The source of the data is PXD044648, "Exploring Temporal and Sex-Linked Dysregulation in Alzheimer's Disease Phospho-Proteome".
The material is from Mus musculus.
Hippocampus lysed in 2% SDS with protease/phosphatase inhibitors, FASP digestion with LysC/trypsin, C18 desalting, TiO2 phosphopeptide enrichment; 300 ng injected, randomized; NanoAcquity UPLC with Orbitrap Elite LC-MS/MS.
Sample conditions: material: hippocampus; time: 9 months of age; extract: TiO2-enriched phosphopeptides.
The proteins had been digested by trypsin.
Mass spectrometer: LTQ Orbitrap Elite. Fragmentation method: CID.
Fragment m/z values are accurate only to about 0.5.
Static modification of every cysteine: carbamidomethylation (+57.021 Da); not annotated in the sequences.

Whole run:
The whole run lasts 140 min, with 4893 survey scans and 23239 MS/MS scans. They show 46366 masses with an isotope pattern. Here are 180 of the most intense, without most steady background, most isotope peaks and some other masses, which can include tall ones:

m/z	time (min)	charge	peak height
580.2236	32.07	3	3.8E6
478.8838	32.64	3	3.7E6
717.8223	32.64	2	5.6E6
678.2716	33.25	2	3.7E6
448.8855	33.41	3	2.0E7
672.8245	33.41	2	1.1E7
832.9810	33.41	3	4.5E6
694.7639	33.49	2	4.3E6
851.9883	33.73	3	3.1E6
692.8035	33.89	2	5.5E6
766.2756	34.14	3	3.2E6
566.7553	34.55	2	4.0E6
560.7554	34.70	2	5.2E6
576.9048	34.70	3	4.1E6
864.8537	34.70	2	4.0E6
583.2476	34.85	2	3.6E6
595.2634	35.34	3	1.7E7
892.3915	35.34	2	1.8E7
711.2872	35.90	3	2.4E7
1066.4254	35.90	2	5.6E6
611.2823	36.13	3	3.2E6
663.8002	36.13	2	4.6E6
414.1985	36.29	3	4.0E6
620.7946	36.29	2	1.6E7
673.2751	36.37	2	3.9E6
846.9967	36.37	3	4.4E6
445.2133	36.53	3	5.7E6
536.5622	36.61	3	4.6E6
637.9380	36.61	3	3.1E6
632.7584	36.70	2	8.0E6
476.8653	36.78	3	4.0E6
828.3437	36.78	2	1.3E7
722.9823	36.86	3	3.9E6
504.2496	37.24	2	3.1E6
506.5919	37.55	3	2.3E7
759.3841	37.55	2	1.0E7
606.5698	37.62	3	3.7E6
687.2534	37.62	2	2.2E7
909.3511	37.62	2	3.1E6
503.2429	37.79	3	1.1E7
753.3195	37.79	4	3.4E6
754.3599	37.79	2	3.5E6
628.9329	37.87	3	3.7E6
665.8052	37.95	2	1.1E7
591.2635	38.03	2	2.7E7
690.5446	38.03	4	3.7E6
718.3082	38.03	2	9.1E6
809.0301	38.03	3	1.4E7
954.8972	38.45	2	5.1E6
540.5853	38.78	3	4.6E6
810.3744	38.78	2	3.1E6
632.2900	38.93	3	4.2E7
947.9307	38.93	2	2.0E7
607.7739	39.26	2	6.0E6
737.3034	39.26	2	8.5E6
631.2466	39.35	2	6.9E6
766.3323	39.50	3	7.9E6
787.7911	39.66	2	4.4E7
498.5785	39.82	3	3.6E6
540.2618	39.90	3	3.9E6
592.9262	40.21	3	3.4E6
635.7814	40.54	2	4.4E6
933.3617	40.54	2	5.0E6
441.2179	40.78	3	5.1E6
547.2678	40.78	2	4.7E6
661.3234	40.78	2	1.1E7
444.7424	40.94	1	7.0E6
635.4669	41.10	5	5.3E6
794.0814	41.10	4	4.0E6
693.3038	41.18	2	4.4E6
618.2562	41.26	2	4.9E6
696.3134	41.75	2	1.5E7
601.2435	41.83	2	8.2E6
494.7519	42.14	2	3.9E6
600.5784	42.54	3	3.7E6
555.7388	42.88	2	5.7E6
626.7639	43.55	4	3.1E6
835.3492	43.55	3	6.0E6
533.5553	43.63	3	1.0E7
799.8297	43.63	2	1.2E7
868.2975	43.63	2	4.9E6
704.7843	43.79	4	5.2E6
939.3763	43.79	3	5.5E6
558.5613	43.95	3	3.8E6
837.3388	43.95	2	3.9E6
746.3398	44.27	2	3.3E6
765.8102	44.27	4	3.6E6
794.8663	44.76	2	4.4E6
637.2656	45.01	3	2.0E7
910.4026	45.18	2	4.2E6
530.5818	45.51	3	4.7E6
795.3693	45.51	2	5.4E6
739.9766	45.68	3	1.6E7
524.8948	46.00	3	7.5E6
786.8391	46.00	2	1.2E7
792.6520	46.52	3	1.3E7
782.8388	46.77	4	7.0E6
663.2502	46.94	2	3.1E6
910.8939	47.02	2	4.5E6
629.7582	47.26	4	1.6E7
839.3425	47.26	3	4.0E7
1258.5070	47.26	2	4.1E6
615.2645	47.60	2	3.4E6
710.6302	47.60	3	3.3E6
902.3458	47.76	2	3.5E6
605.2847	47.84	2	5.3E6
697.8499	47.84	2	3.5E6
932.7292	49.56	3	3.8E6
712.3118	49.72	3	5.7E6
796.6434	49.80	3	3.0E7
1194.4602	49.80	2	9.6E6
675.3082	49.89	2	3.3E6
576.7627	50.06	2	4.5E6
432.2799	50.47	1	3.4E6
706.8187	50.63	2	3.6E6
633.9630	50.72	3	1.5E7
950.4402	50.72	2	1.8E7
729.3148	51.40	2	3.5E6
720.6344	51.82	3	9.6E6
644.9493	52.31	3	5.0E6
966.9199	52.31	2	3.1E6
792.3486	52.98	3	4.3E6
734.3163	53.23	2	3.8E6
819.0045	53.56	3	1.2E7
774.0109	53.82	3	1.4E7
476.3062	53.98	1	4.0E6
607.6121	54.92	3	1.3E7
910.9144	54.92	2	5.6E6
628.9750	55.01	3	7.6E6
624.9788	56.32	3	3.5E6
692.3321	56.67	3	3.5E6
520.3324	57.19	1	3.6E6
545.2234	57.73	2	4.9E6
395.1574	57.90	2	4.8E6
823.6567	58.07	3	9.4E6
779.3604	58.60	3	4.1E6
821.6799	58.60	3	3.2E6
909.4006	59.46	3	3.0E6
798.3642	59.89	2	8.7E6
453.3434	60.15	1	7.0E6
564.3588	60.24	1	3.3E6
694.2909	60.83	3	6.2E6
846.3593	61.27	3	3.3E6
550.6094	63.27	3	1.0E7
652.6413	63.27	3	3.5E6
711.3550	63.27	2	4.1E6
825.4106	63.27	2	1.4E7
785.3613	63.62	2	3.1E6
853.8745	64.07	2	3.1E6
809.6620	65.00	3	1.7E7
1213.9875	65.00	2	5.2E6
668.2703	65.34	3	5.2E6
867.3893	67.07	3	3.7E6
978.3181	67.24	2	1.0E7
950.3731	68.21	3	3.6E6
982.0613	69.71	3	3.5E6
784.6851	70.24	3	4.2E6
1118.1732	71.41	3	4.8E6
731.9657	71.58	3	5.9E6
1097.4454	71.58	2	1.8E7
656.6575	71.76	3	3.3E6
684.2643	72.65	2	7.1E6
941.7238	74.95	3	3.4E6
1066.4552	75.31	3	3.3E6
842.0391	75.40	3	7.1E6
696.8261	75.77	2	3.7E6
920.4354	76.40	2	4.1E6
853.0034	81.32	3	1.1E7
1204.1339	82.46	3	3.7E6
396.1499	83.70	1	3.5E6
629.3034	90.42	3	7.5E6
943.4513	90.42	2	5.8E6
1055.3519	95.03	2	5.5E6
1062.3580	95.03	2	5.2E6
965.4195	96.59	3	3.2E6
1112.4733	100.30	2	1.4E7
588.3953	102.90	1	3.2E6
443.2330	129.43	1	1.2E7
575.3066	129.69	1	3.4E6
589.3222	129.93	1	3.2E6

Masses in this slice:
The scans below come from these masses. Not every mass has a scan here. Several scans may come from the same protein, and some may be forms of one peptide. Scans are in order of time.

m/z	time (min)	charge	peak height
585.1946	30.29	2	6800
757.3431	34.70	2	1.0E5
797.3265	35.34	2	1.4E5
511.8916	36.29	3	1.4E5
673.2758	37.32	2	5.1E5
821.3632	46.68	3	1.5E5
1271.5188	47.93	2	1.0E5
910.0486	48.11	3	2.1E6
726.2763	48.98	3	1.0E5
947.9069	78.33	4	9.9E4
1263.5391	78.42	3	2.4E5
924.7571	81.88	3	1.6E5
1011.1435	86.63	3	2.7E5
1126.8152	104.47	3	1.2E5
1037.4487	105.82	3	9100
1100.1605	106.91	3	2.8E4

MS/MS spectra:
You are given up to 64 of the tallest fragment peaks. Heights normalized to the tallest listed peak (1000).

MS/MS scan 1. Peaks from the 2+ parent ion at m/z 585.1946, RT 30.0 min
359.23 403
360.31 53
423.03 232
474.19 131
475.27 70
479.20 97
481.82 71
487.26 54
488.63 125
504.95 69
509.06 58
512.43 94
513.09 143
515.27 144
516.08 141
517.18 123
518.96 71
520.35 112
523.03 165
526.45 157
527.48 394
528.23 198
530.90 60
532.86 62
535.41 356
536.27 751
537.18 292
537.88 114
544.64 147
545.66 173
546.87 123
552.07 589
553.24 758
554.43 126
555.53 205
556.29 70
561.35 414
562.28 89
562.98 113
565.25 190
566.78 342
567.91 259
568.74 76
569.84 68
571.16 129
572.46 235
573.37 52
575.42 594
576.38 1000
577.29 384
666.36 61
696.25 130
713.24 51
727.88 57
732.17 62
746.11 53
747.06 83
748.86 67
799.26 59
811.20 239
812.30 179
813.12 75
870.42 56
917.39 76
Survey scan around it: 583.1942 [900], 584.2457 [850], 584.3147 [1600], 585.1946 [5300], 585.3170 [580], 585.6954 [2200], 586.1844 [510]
Annotation:
y3: 359.23
y3 iso1: 360.31
y4: 474.19
p-H3PO4++: 536.27
p-H2O++: 576.38
b5: 696.25
b6-H3PO4: 713.24
y6-H2O: 732.17
b6: 811.20
y7: 917.39
Suggested sequence: DHS[Phospho]M[Oxidation]EDPDK
Confidence in the match: 0.99

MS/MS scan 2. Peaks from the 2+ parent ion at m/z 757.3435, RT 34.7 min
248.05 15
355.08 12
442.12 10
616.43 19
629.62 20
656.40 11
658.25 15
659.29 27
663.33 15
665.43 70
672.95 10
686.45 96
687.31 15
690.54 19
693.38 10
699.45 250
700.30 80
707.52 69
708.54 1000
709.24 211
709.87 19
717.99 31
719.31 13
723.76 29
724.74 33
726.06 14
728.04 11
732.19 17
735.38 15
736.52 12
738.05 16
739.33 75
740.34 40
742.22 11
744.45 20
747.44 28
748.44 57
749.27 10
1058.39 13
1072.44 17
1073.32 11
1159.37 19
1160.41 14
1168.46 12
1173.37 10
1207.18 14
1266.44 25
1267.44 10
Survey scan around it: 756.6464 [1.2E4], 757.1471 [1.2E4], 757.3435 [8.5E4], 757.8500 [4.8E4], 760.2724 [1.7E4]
Annotation:
y5: 659.29
p-H3PO4++: 708.54
p-H2O++: 748.44
b12-H3PO4: 1168.46
b12: 1266.44
b12 iso1: 1267.44
Suggested sequence: SPAVSPSKTS[Phospho]EDTK
Confidence in the match: 0.70
Other contenders: SPAVSPS[Phospho]KTSEDTK 0.10; SPAVSPSKT[Phospho]SEDTK 0.10

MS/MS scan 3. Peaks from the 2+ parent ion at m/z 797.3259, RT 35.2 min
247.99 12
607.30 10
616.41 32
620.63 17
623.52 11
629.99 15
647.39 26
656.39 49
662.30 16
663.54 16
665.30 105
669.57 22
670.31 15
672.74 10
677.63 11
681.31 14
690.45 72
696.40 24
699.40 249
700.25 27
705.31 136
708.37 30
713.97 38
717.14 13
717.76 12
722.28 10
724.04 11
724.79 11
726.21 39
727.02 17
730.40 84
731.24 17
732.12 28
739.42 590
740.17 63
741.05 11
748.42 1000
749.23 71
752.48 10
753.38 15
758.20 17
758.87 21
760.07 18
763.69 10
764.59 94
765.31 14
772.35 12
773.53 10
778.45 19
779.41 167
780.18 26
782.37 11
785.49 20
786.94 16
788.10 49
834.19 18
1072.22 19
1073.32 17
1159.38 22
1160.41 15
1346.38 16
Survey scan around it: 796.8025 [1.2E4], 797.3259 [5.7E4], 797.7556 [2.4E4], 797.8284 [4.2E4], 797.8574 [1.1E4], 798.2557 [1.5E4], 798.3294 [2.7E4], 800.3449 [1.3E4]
Annotation:
y12-H2O++: 656.39
y6-H3PO4: 662.30
y12++ or y13-H3PO4++: 665.30
y13-H2O++ or y13-NH3++: 705.31
y13++: 713.97
p-H3PO4++: 748.42
y10: 1159.38
Suggested sequence: S[Phospho]PAVSPSKTS[Phospho]EDTK
Confidence in the match: 0.40
Other contenders: S[Phospho]PAVSPSKT[Phospho]SEDTK 0.20; SPAVS[Phospho]PSKTS[Phospho]EDTK 0.15; SPAVS[Phospho]PSKT[Phospho]SEDTK 0.10

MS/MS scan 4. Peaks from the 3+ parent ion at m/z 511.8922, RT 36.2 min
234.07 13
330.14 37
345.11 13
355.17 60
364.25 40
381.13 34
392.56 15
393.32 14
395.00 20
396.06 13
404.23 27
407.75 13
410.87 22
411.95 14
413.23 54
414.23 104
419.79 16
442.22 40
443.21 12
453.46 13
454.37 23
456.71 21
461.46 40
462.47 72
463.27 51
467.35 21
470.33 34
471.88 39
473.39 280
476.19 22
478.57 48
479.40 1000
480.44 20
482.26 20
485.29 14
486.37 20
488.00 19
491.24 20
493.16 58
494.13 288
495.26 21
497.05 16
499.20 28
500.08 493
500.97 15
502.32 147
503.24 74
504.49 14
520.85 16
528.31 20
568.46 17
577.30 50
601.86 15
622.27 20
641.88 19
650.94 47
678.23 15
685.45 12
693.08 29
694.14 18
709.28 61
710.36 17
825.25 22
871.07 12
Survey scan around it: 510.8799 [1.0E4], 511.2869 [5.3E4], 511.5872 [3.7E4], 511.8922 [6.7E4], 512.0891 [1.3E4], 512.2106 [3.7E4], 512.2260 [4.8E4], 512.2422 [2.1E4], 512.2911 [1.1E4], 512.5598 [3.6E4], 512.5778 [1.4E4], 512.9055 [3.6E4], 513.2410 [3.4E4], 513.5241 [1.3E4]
Annotation:
y6++: 355.17
b7-H3PO4++: 364.25
y3: 381.13
b7++: 413.23
b8++: 456.71
y8++: 470.33
b9-H3PO4++: 471.88
y4-H2O: 476.19
p-H3PO4+++: 479.40
y4: 494.13
y4 iso1: 495.26
y5: 622.27
b11++: 650.94
y6: 709.28
y6 iso1: 710.36
b7: 825.25
Suggested sequence: SRS[Phospho]PSTESQLM[Oxidation]SK
Confidence in the match: 0.75
Other contenders: S[Phospho]RSPSTESQLM[Oxidation]SK 0.20

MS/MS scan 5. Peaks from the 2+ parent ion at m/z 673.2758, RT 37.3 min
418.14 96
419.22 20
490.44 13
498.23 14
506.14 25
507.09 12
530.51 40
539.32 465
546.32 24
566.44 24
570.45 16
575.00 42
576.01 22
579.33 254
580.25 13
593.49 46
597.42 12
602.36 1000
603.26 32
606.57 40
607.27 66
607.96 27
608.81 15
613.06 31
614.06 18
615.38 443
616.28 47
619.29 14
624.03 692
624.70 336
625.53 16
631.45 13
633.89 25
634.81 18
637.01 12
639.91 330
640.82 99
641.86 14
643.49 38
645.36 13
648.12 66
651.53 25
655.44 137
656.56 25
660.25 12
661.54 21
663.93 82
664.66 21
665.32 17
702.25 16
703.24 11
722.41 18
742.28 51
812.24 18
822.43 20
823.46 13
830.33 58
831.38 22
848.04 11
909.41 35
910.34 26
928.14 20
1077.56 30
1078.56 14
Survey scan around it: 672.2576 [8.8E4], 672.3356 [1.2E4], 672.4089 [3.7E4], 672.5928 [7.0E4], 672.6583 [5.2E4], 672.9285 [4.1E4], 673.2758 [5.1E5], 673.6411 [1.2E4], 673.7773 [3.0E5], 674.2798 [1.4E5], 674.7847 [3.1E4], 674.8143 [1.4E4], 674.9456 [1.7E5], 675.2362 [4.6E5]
Annotation:
y4: 418.14
b5-H3PO4: 506.14
y10++: 539.32
y5: 546.32
p-H3PO4++: 624.03
p-H2O++: 663.93
b7-H3PO4: 702.25
y7: 742.28
b8-H3PO4: 830.33
b8-H3PO4 iso1: 831.38
y8: 909.41
y10: 1077.56
y10 iso1: 1078.56
Suggested sequence: S[Phospho]TPAS[Phospho]PVQSPSK
Confidence in the match: 0.60
Other contenders: ST[Phospho]PAS[Phospho]PVQSPSK 0.35

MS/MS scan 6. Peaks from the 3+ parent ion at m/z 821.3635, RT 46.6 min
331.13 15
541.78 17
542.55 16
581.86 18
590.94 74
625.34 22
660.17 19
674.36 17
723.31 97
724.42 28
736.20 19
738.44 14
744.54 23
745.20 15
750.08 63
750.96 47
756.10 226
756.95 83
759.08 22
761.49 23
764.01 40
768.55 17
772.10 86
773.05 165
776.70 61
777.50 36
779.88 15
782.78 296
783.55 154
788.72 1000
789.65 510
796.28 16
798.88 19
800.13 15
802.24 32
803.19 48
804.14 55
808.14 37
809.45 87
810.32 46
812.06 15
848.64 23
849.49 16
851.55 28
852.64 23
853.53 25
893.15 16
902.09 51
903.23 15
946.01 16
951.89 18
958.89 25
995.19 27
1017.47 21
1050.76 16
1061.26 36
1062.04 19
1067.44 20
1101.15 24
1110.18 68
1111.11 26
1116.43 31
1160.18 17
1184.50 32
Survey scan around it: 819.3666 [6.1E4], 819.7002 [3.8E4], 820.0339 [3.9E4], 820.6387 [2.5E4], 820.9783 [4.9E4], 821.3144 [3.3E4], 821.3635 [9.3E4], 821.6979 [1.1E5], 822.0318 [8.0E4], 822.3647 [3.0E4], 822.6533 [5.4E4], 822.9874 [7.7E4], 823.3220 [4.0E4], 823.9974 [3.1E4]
Annotation:
y11++: 590.94
y12-H3PO4++: 625.34
y15-H3PO4++: 759.08
b7: 761.49
b22+++: 773.05
p-H3PO4+++: 788.72
y15++: 808.14
y16++: 851.55
y17++: 902.09
y19++: 995.19
b20-H3PO4++: 1017.47
y21-H3PO4++: 1061.26
b12-H3PO4: 1184.50
Suggested sequence: DKTESVTSGPLS[Phospho]PEGSPSKS[Phospho]PSK
Confidence in the match: 0.45
Other contenders: DKTESVTSGPLS[Phospho]PEGSPS[Phospho]KSPSK 0.20; DKTESVTSGPLS[Phospho]PEGS[Phospho]PSKSPSK 0.20

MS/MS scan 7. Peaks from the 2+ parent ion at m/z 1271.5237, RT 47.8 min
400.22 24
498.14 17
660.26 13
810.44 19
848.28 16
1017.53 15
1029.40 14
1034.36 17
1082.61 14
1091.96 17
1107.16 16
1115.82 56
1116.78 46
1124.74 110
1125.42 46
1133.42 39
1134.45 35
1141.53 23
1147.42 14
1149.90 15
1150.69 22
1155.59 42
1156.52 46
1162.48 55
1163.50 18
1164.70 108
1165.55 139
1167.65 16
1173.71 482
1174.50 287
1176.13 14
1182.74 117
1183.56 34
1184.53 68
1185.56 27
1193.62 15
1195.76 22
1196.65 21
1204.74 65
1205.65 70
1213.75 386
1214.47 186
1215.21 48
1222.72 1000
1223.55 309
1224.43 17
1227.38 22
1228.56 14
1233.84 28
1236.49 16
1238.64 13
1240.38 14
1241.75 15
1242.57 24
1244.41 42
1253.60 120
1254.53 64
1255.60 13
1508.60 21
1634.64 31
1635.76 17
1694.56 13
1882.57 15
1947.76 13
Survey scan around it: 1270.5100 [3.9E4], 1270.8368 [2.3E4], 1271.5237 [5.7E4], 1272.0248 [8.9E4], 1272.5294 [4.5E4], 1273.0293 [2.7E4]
Annotation:
y4-H3PO4: 400.22
y9: 1034.36
y11-H3PO4: 1162.48
b12-H3PO4: 1184.53
b12-H3PO4 iso1: 1185.56
y22++: 1213.75
p-H3PO4++: 1222.72
y11-H2O: 1242.57
b14: 1508.60
b16-H3PO4: 1634.64
b16-H3PO4 iso1: 1635.76
Suggested sequence: DKTESVTSGPLS[Phospho]PEGS[Phospho]PSKS[Phospho]PSK
Confidence in the match: 0.60
Other contenders: DKTESVTSGPLS[Phospho]PEGS[Phospho]PSKSPS[Phospho]K 0.20

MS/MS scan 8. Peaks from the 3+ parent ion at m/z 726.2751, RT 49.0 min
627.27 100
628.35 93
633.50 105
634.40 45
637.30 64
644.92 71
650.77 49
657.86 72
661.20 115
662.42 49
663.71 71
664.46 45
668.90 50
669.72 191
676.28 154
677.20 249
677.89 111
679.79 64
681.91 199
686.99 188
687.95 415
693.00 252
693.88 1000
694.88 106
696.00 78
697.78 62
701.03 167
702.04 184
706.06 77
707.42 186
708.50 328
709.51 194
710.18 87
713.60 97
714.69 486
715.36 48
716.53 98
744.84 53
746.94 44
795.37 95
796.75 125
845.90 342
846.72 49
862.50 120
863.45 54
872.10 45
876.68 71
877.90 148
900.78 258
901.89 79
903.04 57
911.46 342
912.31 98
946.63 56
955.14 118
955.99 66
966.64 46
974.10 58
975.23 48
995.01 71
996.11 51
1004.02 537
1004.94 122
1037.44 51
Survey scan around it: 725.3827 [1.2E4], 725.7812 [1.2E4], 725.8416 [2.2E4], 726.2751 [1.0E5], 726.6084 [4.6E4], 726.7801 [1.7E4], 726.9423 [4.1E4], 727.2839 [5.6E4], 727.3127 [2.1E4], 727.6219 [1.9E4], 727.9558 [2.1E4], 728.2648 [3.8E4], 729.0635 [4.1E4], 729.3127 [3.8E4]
Annotation:
y11++: 687.95
p-H3PO4+++: 693.88
y13++: 795.37
y14++: 845.90
y15-H3PO4++: 862.50
y15++: 911.46
y17++: 1004.02
Suggested sequence: GLGQMTTNADT[Phospho]DGDS[Phospho]YKDK
Confidence in the match: 0.35
Other contenders: GLGQMTTNADTDGDS[Phospho]Y[Phospho]KDK 0.15; GLGQMTT[Phospho]NADTDGDS[Phospho]YKDK 0.10; GLGQMT[Phospho]TNADTDGDS[Phospho]YKDK 0.10

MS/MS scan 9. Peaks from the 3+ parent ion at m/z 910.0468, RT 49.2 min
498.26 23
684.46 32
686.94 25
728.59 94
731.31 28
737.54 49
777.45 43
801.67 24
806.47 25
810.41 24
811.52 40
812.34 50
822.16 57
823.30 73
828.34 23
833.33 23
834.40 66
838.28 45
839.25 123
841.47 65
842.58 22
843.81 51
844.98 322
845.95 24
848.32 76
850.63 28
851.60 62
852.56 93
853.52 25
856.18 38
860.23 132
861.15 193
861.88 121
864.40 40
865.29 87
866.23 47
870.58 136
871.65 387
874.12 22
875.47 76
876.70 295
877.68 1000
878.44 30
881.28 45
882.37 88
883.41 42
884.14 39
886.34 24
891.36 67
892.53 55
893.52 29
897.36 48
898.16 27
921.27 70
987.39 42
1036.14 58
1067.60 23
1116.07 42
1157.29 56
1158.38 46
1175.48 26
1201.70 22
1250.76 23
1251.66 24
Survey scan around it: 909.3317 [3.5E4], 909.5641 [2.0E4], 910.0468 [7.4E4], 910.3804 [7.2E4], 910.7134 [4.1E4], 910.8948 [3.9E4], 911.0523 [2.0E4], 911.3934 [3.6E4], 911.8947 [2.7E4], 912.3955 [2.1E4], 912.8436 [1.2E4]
Annotation:
y4: 498.26
b13-H3PO4++: 686.94
y13-H3PO4++: 728.59
b8: 812.34
y23-H3PO4+++: 839.25
b16++: 870.58
y23+++: 871.65
y15++: 875.47
p-H3PO4+++: 877.68
y8-H3PO4: 891.36
b11: 1175.48
Suggested sequence: DIATEKPGS[Phospho]PVKS[Phospho]TPAS[Phospho]PVQS[Phospho]PSK
Confidence in the match: 0.25
Other contenders: DIATEKPGS[Phospho]PVKST[Phospho]PAS[Phospho]PVQS[Phospho]PSK 0.20; DIATEKPGS[Phospho]PVKS[Phospho]TPAS[Phospho]PVQSPS[Phospho]K 0.10; DIATEKPGS[Phospho]PVKS[Phospho]T[Phospho]PASPVQS[Phospho]PSK 0.10

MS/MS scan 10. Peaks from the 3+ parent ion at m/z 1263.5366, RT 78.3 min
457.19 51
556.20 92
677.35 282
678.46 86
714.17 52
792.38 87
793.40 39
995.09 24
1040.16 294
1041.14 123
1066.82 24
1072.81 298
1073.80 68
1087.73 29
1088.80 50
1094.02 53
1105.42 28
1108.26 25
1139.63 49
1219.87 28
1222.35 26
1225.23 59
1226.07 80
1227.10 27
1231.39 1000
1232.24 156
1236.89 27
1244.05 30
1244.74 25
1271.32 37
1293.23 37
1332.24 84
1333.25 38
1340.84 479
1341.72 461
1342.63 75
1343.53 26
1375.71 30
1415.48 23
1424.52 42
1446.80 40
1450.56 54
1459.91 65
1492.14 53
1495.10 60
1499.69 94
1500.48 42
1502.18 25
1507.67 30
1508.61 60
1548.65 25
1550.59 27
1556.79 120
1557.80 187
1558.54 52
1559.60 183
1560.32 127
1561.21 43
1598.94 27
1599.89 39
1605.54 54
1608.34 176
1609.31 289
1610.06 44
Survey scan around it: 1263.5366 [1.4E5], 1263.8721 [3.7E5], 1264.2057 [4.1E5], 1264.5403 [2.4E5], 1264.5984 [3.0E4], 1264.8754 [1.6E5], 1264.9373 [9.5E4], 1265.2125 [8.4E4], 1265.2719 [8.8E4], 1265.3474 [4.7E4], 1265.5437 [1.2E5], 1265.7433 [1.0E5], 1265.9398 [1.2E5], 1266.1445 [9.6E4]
Annotation:
b4-H2O: 457.19
b5-H2O: 556.20
y5: 677.35
y5 iso1: 678.46
y6: 792.38
y6 iso1: 793.40
y15++: 995.09
y26+++ or y27-H3PO4+++: 1040.16
y27+++: 1072.81
y17++: 1087.73
y22++: 1340.84
y24++: 1459.91
y25++: 1495.10
b27-H3PO4++: 1507.67
b27++: 1556.79
y26++: 1559.60
y27++: 1608.34
Suggested sequence: [Acetyl]-SEDTVPEAAS[Phospho]PPPSQGQHYFDRFSEDDPEYLR
Confidence in the match: 0.85

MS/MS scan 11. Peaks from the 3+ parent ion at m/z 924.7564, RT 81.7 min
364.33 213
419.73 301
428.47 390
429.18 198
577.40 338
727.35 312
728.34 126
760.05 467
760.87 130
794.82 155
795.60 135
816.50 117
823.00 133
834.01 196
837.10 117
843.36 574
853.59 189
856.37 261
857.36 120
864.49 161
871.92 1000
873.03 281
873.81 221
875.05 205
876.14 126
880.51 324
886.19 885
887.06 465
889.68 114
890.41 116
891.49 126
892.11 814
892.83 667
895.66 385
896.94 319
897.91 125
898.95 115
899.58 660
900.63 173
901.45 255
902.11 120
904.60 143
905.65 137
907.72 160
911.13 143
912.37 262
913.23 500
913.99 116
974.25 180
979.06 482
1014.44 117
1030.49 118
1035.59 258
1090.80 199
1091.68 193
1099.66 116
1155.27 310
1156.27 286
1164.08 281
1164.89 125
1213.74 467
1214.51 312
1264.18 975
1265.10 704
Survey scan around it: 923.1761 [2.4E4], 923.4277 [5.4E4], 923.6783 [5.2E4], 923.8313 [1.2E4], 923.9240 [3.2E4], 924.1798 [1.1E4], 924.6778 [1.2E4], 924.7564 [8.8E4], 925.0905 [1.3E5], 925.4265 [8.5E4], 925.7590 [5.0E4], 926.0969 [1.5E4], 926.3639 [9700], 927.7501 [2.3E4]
Annotation:
y6++: 364.33
b4-NH3 or y7++: 429.18
y10++: 577.40
y6: 727.35
y6 iso1: 728.34
y13++: 760.05
b7: 816.50
y15-H3PO4++: 823.00
y14++ or y22+++: 843.36
y7: 856.37
y7 iso1: 857.36
y15++: 871.92
p-H3PO4+++: 892.11
b8-NH3: 912.37
y17++: 979.06
b18-H2O++: 1014.44
b9: 1030.49
y18++: 1035.59
y19++: 1099.66
y20++: 1164.08
y21++: 1213.74
y22++: 1264.18
Suggested sequence: NMTVEQLLTGS[Phospho]PTS[Phospho]PTVEPEKPTR
Confidence in the match: 0.85
Other contenders: NMTVEQLLTGS[Phospho]PT[Phospho]SPTVEPEKPTR 0.10

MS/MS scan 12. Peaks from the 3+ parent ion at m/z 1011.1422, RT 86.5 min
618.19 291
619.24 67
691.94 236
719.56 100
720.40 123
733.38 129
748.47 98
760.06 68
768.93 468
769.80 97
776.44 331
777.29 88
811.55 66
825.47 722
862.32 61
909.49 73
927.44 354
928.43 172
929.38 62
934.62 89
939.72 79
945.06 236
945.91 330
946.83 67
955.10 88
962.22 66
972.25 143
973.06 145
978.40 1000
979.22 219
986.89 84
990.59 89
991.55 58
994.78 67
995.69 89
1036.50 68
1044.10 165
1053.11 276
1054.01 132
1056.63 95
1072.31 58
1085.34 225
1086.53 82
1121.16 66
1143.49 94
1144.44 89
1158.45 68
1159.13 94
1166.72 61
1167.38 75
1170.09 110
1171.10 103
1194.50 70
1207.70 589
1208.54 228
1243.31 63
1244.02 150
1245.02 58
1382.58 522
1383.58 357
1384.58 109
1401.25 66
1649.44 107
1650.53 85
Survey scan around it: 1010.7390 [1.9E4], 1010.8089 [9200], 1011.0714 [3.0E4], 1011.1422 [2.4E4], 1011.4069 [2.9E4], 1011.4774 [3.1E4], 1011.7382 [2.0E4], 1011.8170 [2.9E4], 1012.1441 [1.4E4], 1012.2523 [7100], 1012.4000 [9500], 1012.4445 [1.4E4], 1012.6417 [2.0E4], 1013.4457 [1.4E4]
Annotation:
y6: 618.19
y6 iso1: 619.24
y14++: 691.94
b12++: 733.38
y15++: 748.47
b13++: 768.93
b14-H3PO4++: 776.44
b14++: 825.47
y9: 927.44
y9 iso1: 928.43
b18-H3PO4++: 939.72
b17++: 945.06
p-H3PO4+++: 978.40
b19-H2O++: 1044.10
b19++: 1053.11
y10: 1056.63
y11: 1143.49
b22-H3PO4++: 1158.45
b22++: 1207.70
y14: 1382.58
y14 iso1: 1383.58
b14: 1649.44
b14 iso1: 1650.53
Suggested sequence: RRGS[Phospho]GS[Phospho]VDETLFALPAASEPVIPSSAEK
Confidence in the match: 0.30
Other contenders: RRGS[Phospho]GSVDET[Phospho]LFALPAASEPVIPSSAEK 0.30; RRGSGS[Phospho]VDET[Phospho]LFALPAASEPVIPSSAEK 0.30

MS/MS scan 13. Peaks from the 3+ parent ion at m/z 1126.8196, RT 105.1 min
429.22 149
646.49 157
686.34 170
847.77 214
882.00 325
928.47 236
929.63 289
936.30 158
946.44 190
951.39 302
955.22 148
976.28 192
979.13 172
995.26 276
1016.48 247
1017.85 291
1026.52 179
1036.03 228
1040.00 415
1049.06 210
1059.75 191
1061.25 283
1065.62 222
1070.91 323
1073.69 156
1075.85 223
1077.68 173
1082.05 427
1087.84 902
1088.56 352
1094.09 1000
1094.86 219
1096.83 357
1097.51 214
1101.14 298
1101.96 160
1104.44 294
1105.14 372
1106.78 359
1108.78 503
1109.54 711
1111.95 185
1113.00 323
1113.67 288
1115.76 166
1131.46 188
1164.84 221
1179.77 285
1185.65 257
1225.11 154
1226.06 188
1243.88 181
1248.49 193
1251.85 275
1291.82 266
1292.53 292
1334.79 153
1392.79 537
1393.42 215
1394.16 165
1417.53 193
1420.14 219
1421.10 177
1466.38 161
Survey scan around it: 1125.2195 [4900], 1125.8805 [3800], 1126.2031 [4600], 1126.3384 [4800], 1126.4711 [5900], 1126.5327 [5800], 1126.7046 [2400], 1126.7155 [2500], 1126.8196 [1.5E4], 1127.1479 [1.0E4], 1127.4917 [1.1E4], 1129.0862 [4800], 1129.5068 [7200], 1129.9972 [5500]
Annotation:
b4-H2O: 429.22
y15++: 882.00
y9-H3PO4: 928.47
b17-H3PO4++: 955.22
y9: 1026.52
y18++: 1059.75
p-H3PO4+++: 1094.09
y20-H3PO4++ or y19++: 1115.76
y20++: 1164.84
b21++: 1226.06
y21++: 1248.49
y22++: 1291.82
y24++: 1392.79
y25++: 1466.38
Suggested sequence: ESETFSDSS[Phospho]PIEIIDEFPTFVSAKDDS[Phospho]PK picked at isotope +1
Confidence in the match: 0.45
Other contenders: ESETFSDS[Phospho]SPIEIIDEFPTFVSAKDDS[Phospho]PK picked at isotope +1 0.10; ESETFSDSS[Phospho]PIEIIDEFPTFVS[Phospho]AKDDSPK picked at isotope +1 0.10; ESETFS[Phospho]DSSPIEIIDEFPTFVSAKDDS[Phospho]PK picked at isotope +1 0.05

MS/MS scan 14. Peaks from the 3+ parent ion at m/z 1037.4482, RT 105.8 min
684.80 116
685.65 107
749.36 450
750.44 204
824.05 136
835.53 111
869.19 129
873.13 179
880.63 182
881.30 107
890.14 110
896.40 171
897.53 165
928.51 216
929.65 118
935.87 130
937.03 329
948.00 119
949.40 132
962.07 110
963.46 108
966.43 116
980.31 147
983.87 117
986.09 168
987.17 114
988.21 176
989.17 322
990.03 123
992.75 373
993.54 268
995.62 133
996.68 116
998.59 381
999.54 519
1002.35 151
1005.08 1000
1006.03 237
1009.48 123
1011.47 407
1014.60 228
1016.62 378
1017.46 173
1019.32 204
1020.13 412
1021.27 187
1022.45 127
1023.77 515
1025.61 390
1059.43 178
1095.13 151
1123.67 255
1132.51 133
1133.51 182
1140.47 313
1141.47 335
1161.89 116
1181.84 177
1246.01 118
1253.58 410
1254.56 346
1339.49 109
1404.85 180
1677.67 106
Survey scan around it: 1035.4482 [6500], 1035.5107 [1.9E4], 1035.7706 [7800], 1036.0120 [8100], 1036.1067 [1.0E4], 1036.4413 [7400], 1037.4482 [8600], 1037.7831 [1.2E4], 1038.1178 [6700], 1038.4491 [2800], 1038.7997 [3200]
Annotation:
y7: 749.36
y7 iso1: 750.44
b14-H3PO4++: 824.05
b14++: 873.13
b15-H3PO4++: 880.63
y8: 896.40
y16++ or b16-H3PO4++: 937.03
b7: 949.40
y17++: 980.31
b16++: 986.09
y18-H3PO4++: 989.17
p-H3PO4+++: 1005.08
b8-NH3: 1019.32
y9: 1025.61
b19-H3PO4++: 1132.51
y10: 1140.47
b19++: 1181.84
y11: 1253.58
y11 iso1: 1254.56
Suggested sequence: M[Oxidation]KES[Phospho]ETFSDSS[Phospho]PIEIIDEFPTFVSAK
Confidence in the match: 0.30
Other contenders: M[Oxidation]KESETFS[Phospho]DSS[Phospho]PIEIIDEFPTFVSAK 0.20; M[Oxidation]KESET[Phospho]FSDSS[Phospho]PIEIIDEFPTFVSAK 0.10; M[Oxidation]KES[Phospho]ETFSDS[Phospho]SPIEIIDEFPTFVSAK 0.10

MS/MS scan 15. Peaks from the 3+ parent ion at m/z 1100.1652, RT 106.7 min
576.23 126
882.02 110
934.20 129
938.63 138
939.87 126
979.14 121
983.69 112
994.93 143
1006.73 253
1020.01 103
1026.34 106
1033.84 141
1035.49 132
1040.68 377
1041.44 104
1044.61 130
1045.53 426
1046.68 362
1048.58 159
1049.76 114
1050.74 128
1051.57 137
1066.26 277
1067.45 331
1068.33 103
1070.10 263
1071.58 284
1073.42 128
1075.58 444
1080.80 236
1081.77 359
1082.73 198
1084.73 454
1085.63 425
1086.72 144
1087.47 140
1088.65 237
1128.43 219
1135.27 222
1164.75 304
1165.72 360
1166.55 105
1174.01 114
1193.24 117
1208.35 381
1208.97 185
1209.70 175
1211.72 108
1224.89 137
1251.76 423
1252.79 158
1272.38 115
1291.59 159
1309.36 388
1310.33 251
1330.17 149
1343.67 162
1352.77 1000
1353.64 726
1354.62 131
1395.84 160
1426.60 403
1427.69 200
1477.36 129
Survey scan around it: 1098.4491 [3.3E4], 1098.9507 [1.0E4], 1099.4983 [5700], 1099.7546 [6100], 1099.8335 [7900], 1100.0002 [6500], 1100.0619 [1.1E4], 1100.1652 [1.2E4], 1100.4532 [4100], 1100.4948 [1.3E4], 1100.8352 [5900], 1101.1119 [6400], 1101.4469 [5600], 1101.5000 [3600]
Annotation:
b5-H2O: 576.23
y15++: 882.02
y16++: 938.63
y17++: 994.93
y9: 1026.34
y10-H3PO4: 1075.58
y20++: 1164.75
y21++: 1208.35
y22++: 1251.76
b12-H2O: 1291.59
y23++ or b12: 1309.36
y24++: 1352.77
y25++: 1426.60
Suggested sequence: ESETFSDSSPIEIIDEFPTFVSAKDDS[Phospho]PK picked at isotope +1
Confidence in the match: 0.65
Other contenders: ESETFSDSSPIEIIDEFPTFVS[Phospho]AKDDSPK picked at isotope +1 0.20

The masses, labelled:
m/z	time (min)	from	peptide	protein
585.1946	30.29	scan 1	DHS[Phospho]M[Oxidation]EDPDK	Ube2o
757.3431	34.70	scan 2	SPAVSPSKTS[Phospho]EDTK (site uncertain)	Add2
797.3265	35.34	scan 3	S[Phospho]PAVSPSKTS[Phospho]EDTK (site uncertain)	Add2
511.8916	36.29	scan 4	SRS[Phospho]PSTESQLM[Oxidation]SK (site uncertain)	Add2
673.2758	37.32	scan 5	S[Phospho]TPAS[Phospho]PVQSPSK (site uncertain)	Add2
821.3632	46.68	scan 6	DKTESVTSGPLS[Phospho]PEGSPSKS[Phospho]PSK (site uncertain)	Add2
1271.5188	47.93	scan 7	DKTESVTSGPLS[Phospho]PEGS[Phospho]PSKS[Phospho]PSK (uncertain)	Add2, if the peptide is right
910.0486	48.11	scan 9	DIATEKPGS[Phospho]PVKS[Phospho]TPAS[Phospho]PVQS[Phospho]PSK (only a guess)	Add2, if the peptide is right
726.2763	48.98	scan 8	GLGQMTTNADT[Phospho]DGDS[Phospho]YKDK (only a guess)	Add2, if the peptide is right
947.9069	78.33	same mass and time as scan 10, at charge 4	[Acetyl]-SEDTVPEAAS[Phospho]PPPSQGQHYFDRFSEDDPEYLR	Add2
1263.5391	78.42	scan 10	[Acetyl]-SEDTVPEAAS[Phospho]PPPSQGQHYFDRFSEDDPEYLR	Add2
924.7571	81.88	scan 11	NMTVEQLLTGS[Phospho]PTS[Phospho]PTVEPEKPTR (site uncertain)	Ube2o
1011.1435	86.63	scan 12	RRGS[Phospho]GS[Phospho]VDETLFALPAASEPVIPSSAEK (site uncertain)	Rtn4
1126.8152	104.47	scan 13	ESETFSDSS[Phospho]PIEIIDEFPTFVSAKDDS[Phospho]PK picked at isotope +1 (only a guess)	Rtn4, if the peptide is right
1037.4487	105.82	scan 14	M[Oxidation]KES[Phospho]ETFSDSS[Phospho]PIEIIDEFPTFVSAK (only a guess)	Rtn4, if the peptide is right
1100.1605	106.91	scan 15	ESETFSDSSPIEIIDEFPTFVSAKDDS[Phospho]PK picked at isotope +1 (site uncertain)	Rtn4

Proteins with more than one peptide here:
- Scans 1 and 11: 2 peptides of (E3-independent) E2 ubiquitin-conjugating enzyme UBE2O (Ube2o, Q6ZPJ3). These scans cover residues 404-412 and 823-846 of its 1288 residues.
- Scans 2, 3, 4, 5, 6 and 10: 5 peptides of Beta-adducin (Add2, Q9QYB8). These scans cover residues 2-33, 528-540, 598-609, 614-627 and 681-703 of its 725 residues. Scans 7, 8 and 9 may belong here too.
- Scans 12 and 15: 2 peptides of Reticulon-4 (Rtn4, Q99P72). These scans cover residues 162-189 and 831-859 of its 1162 residues. Scans 13 and 14 may belong here too.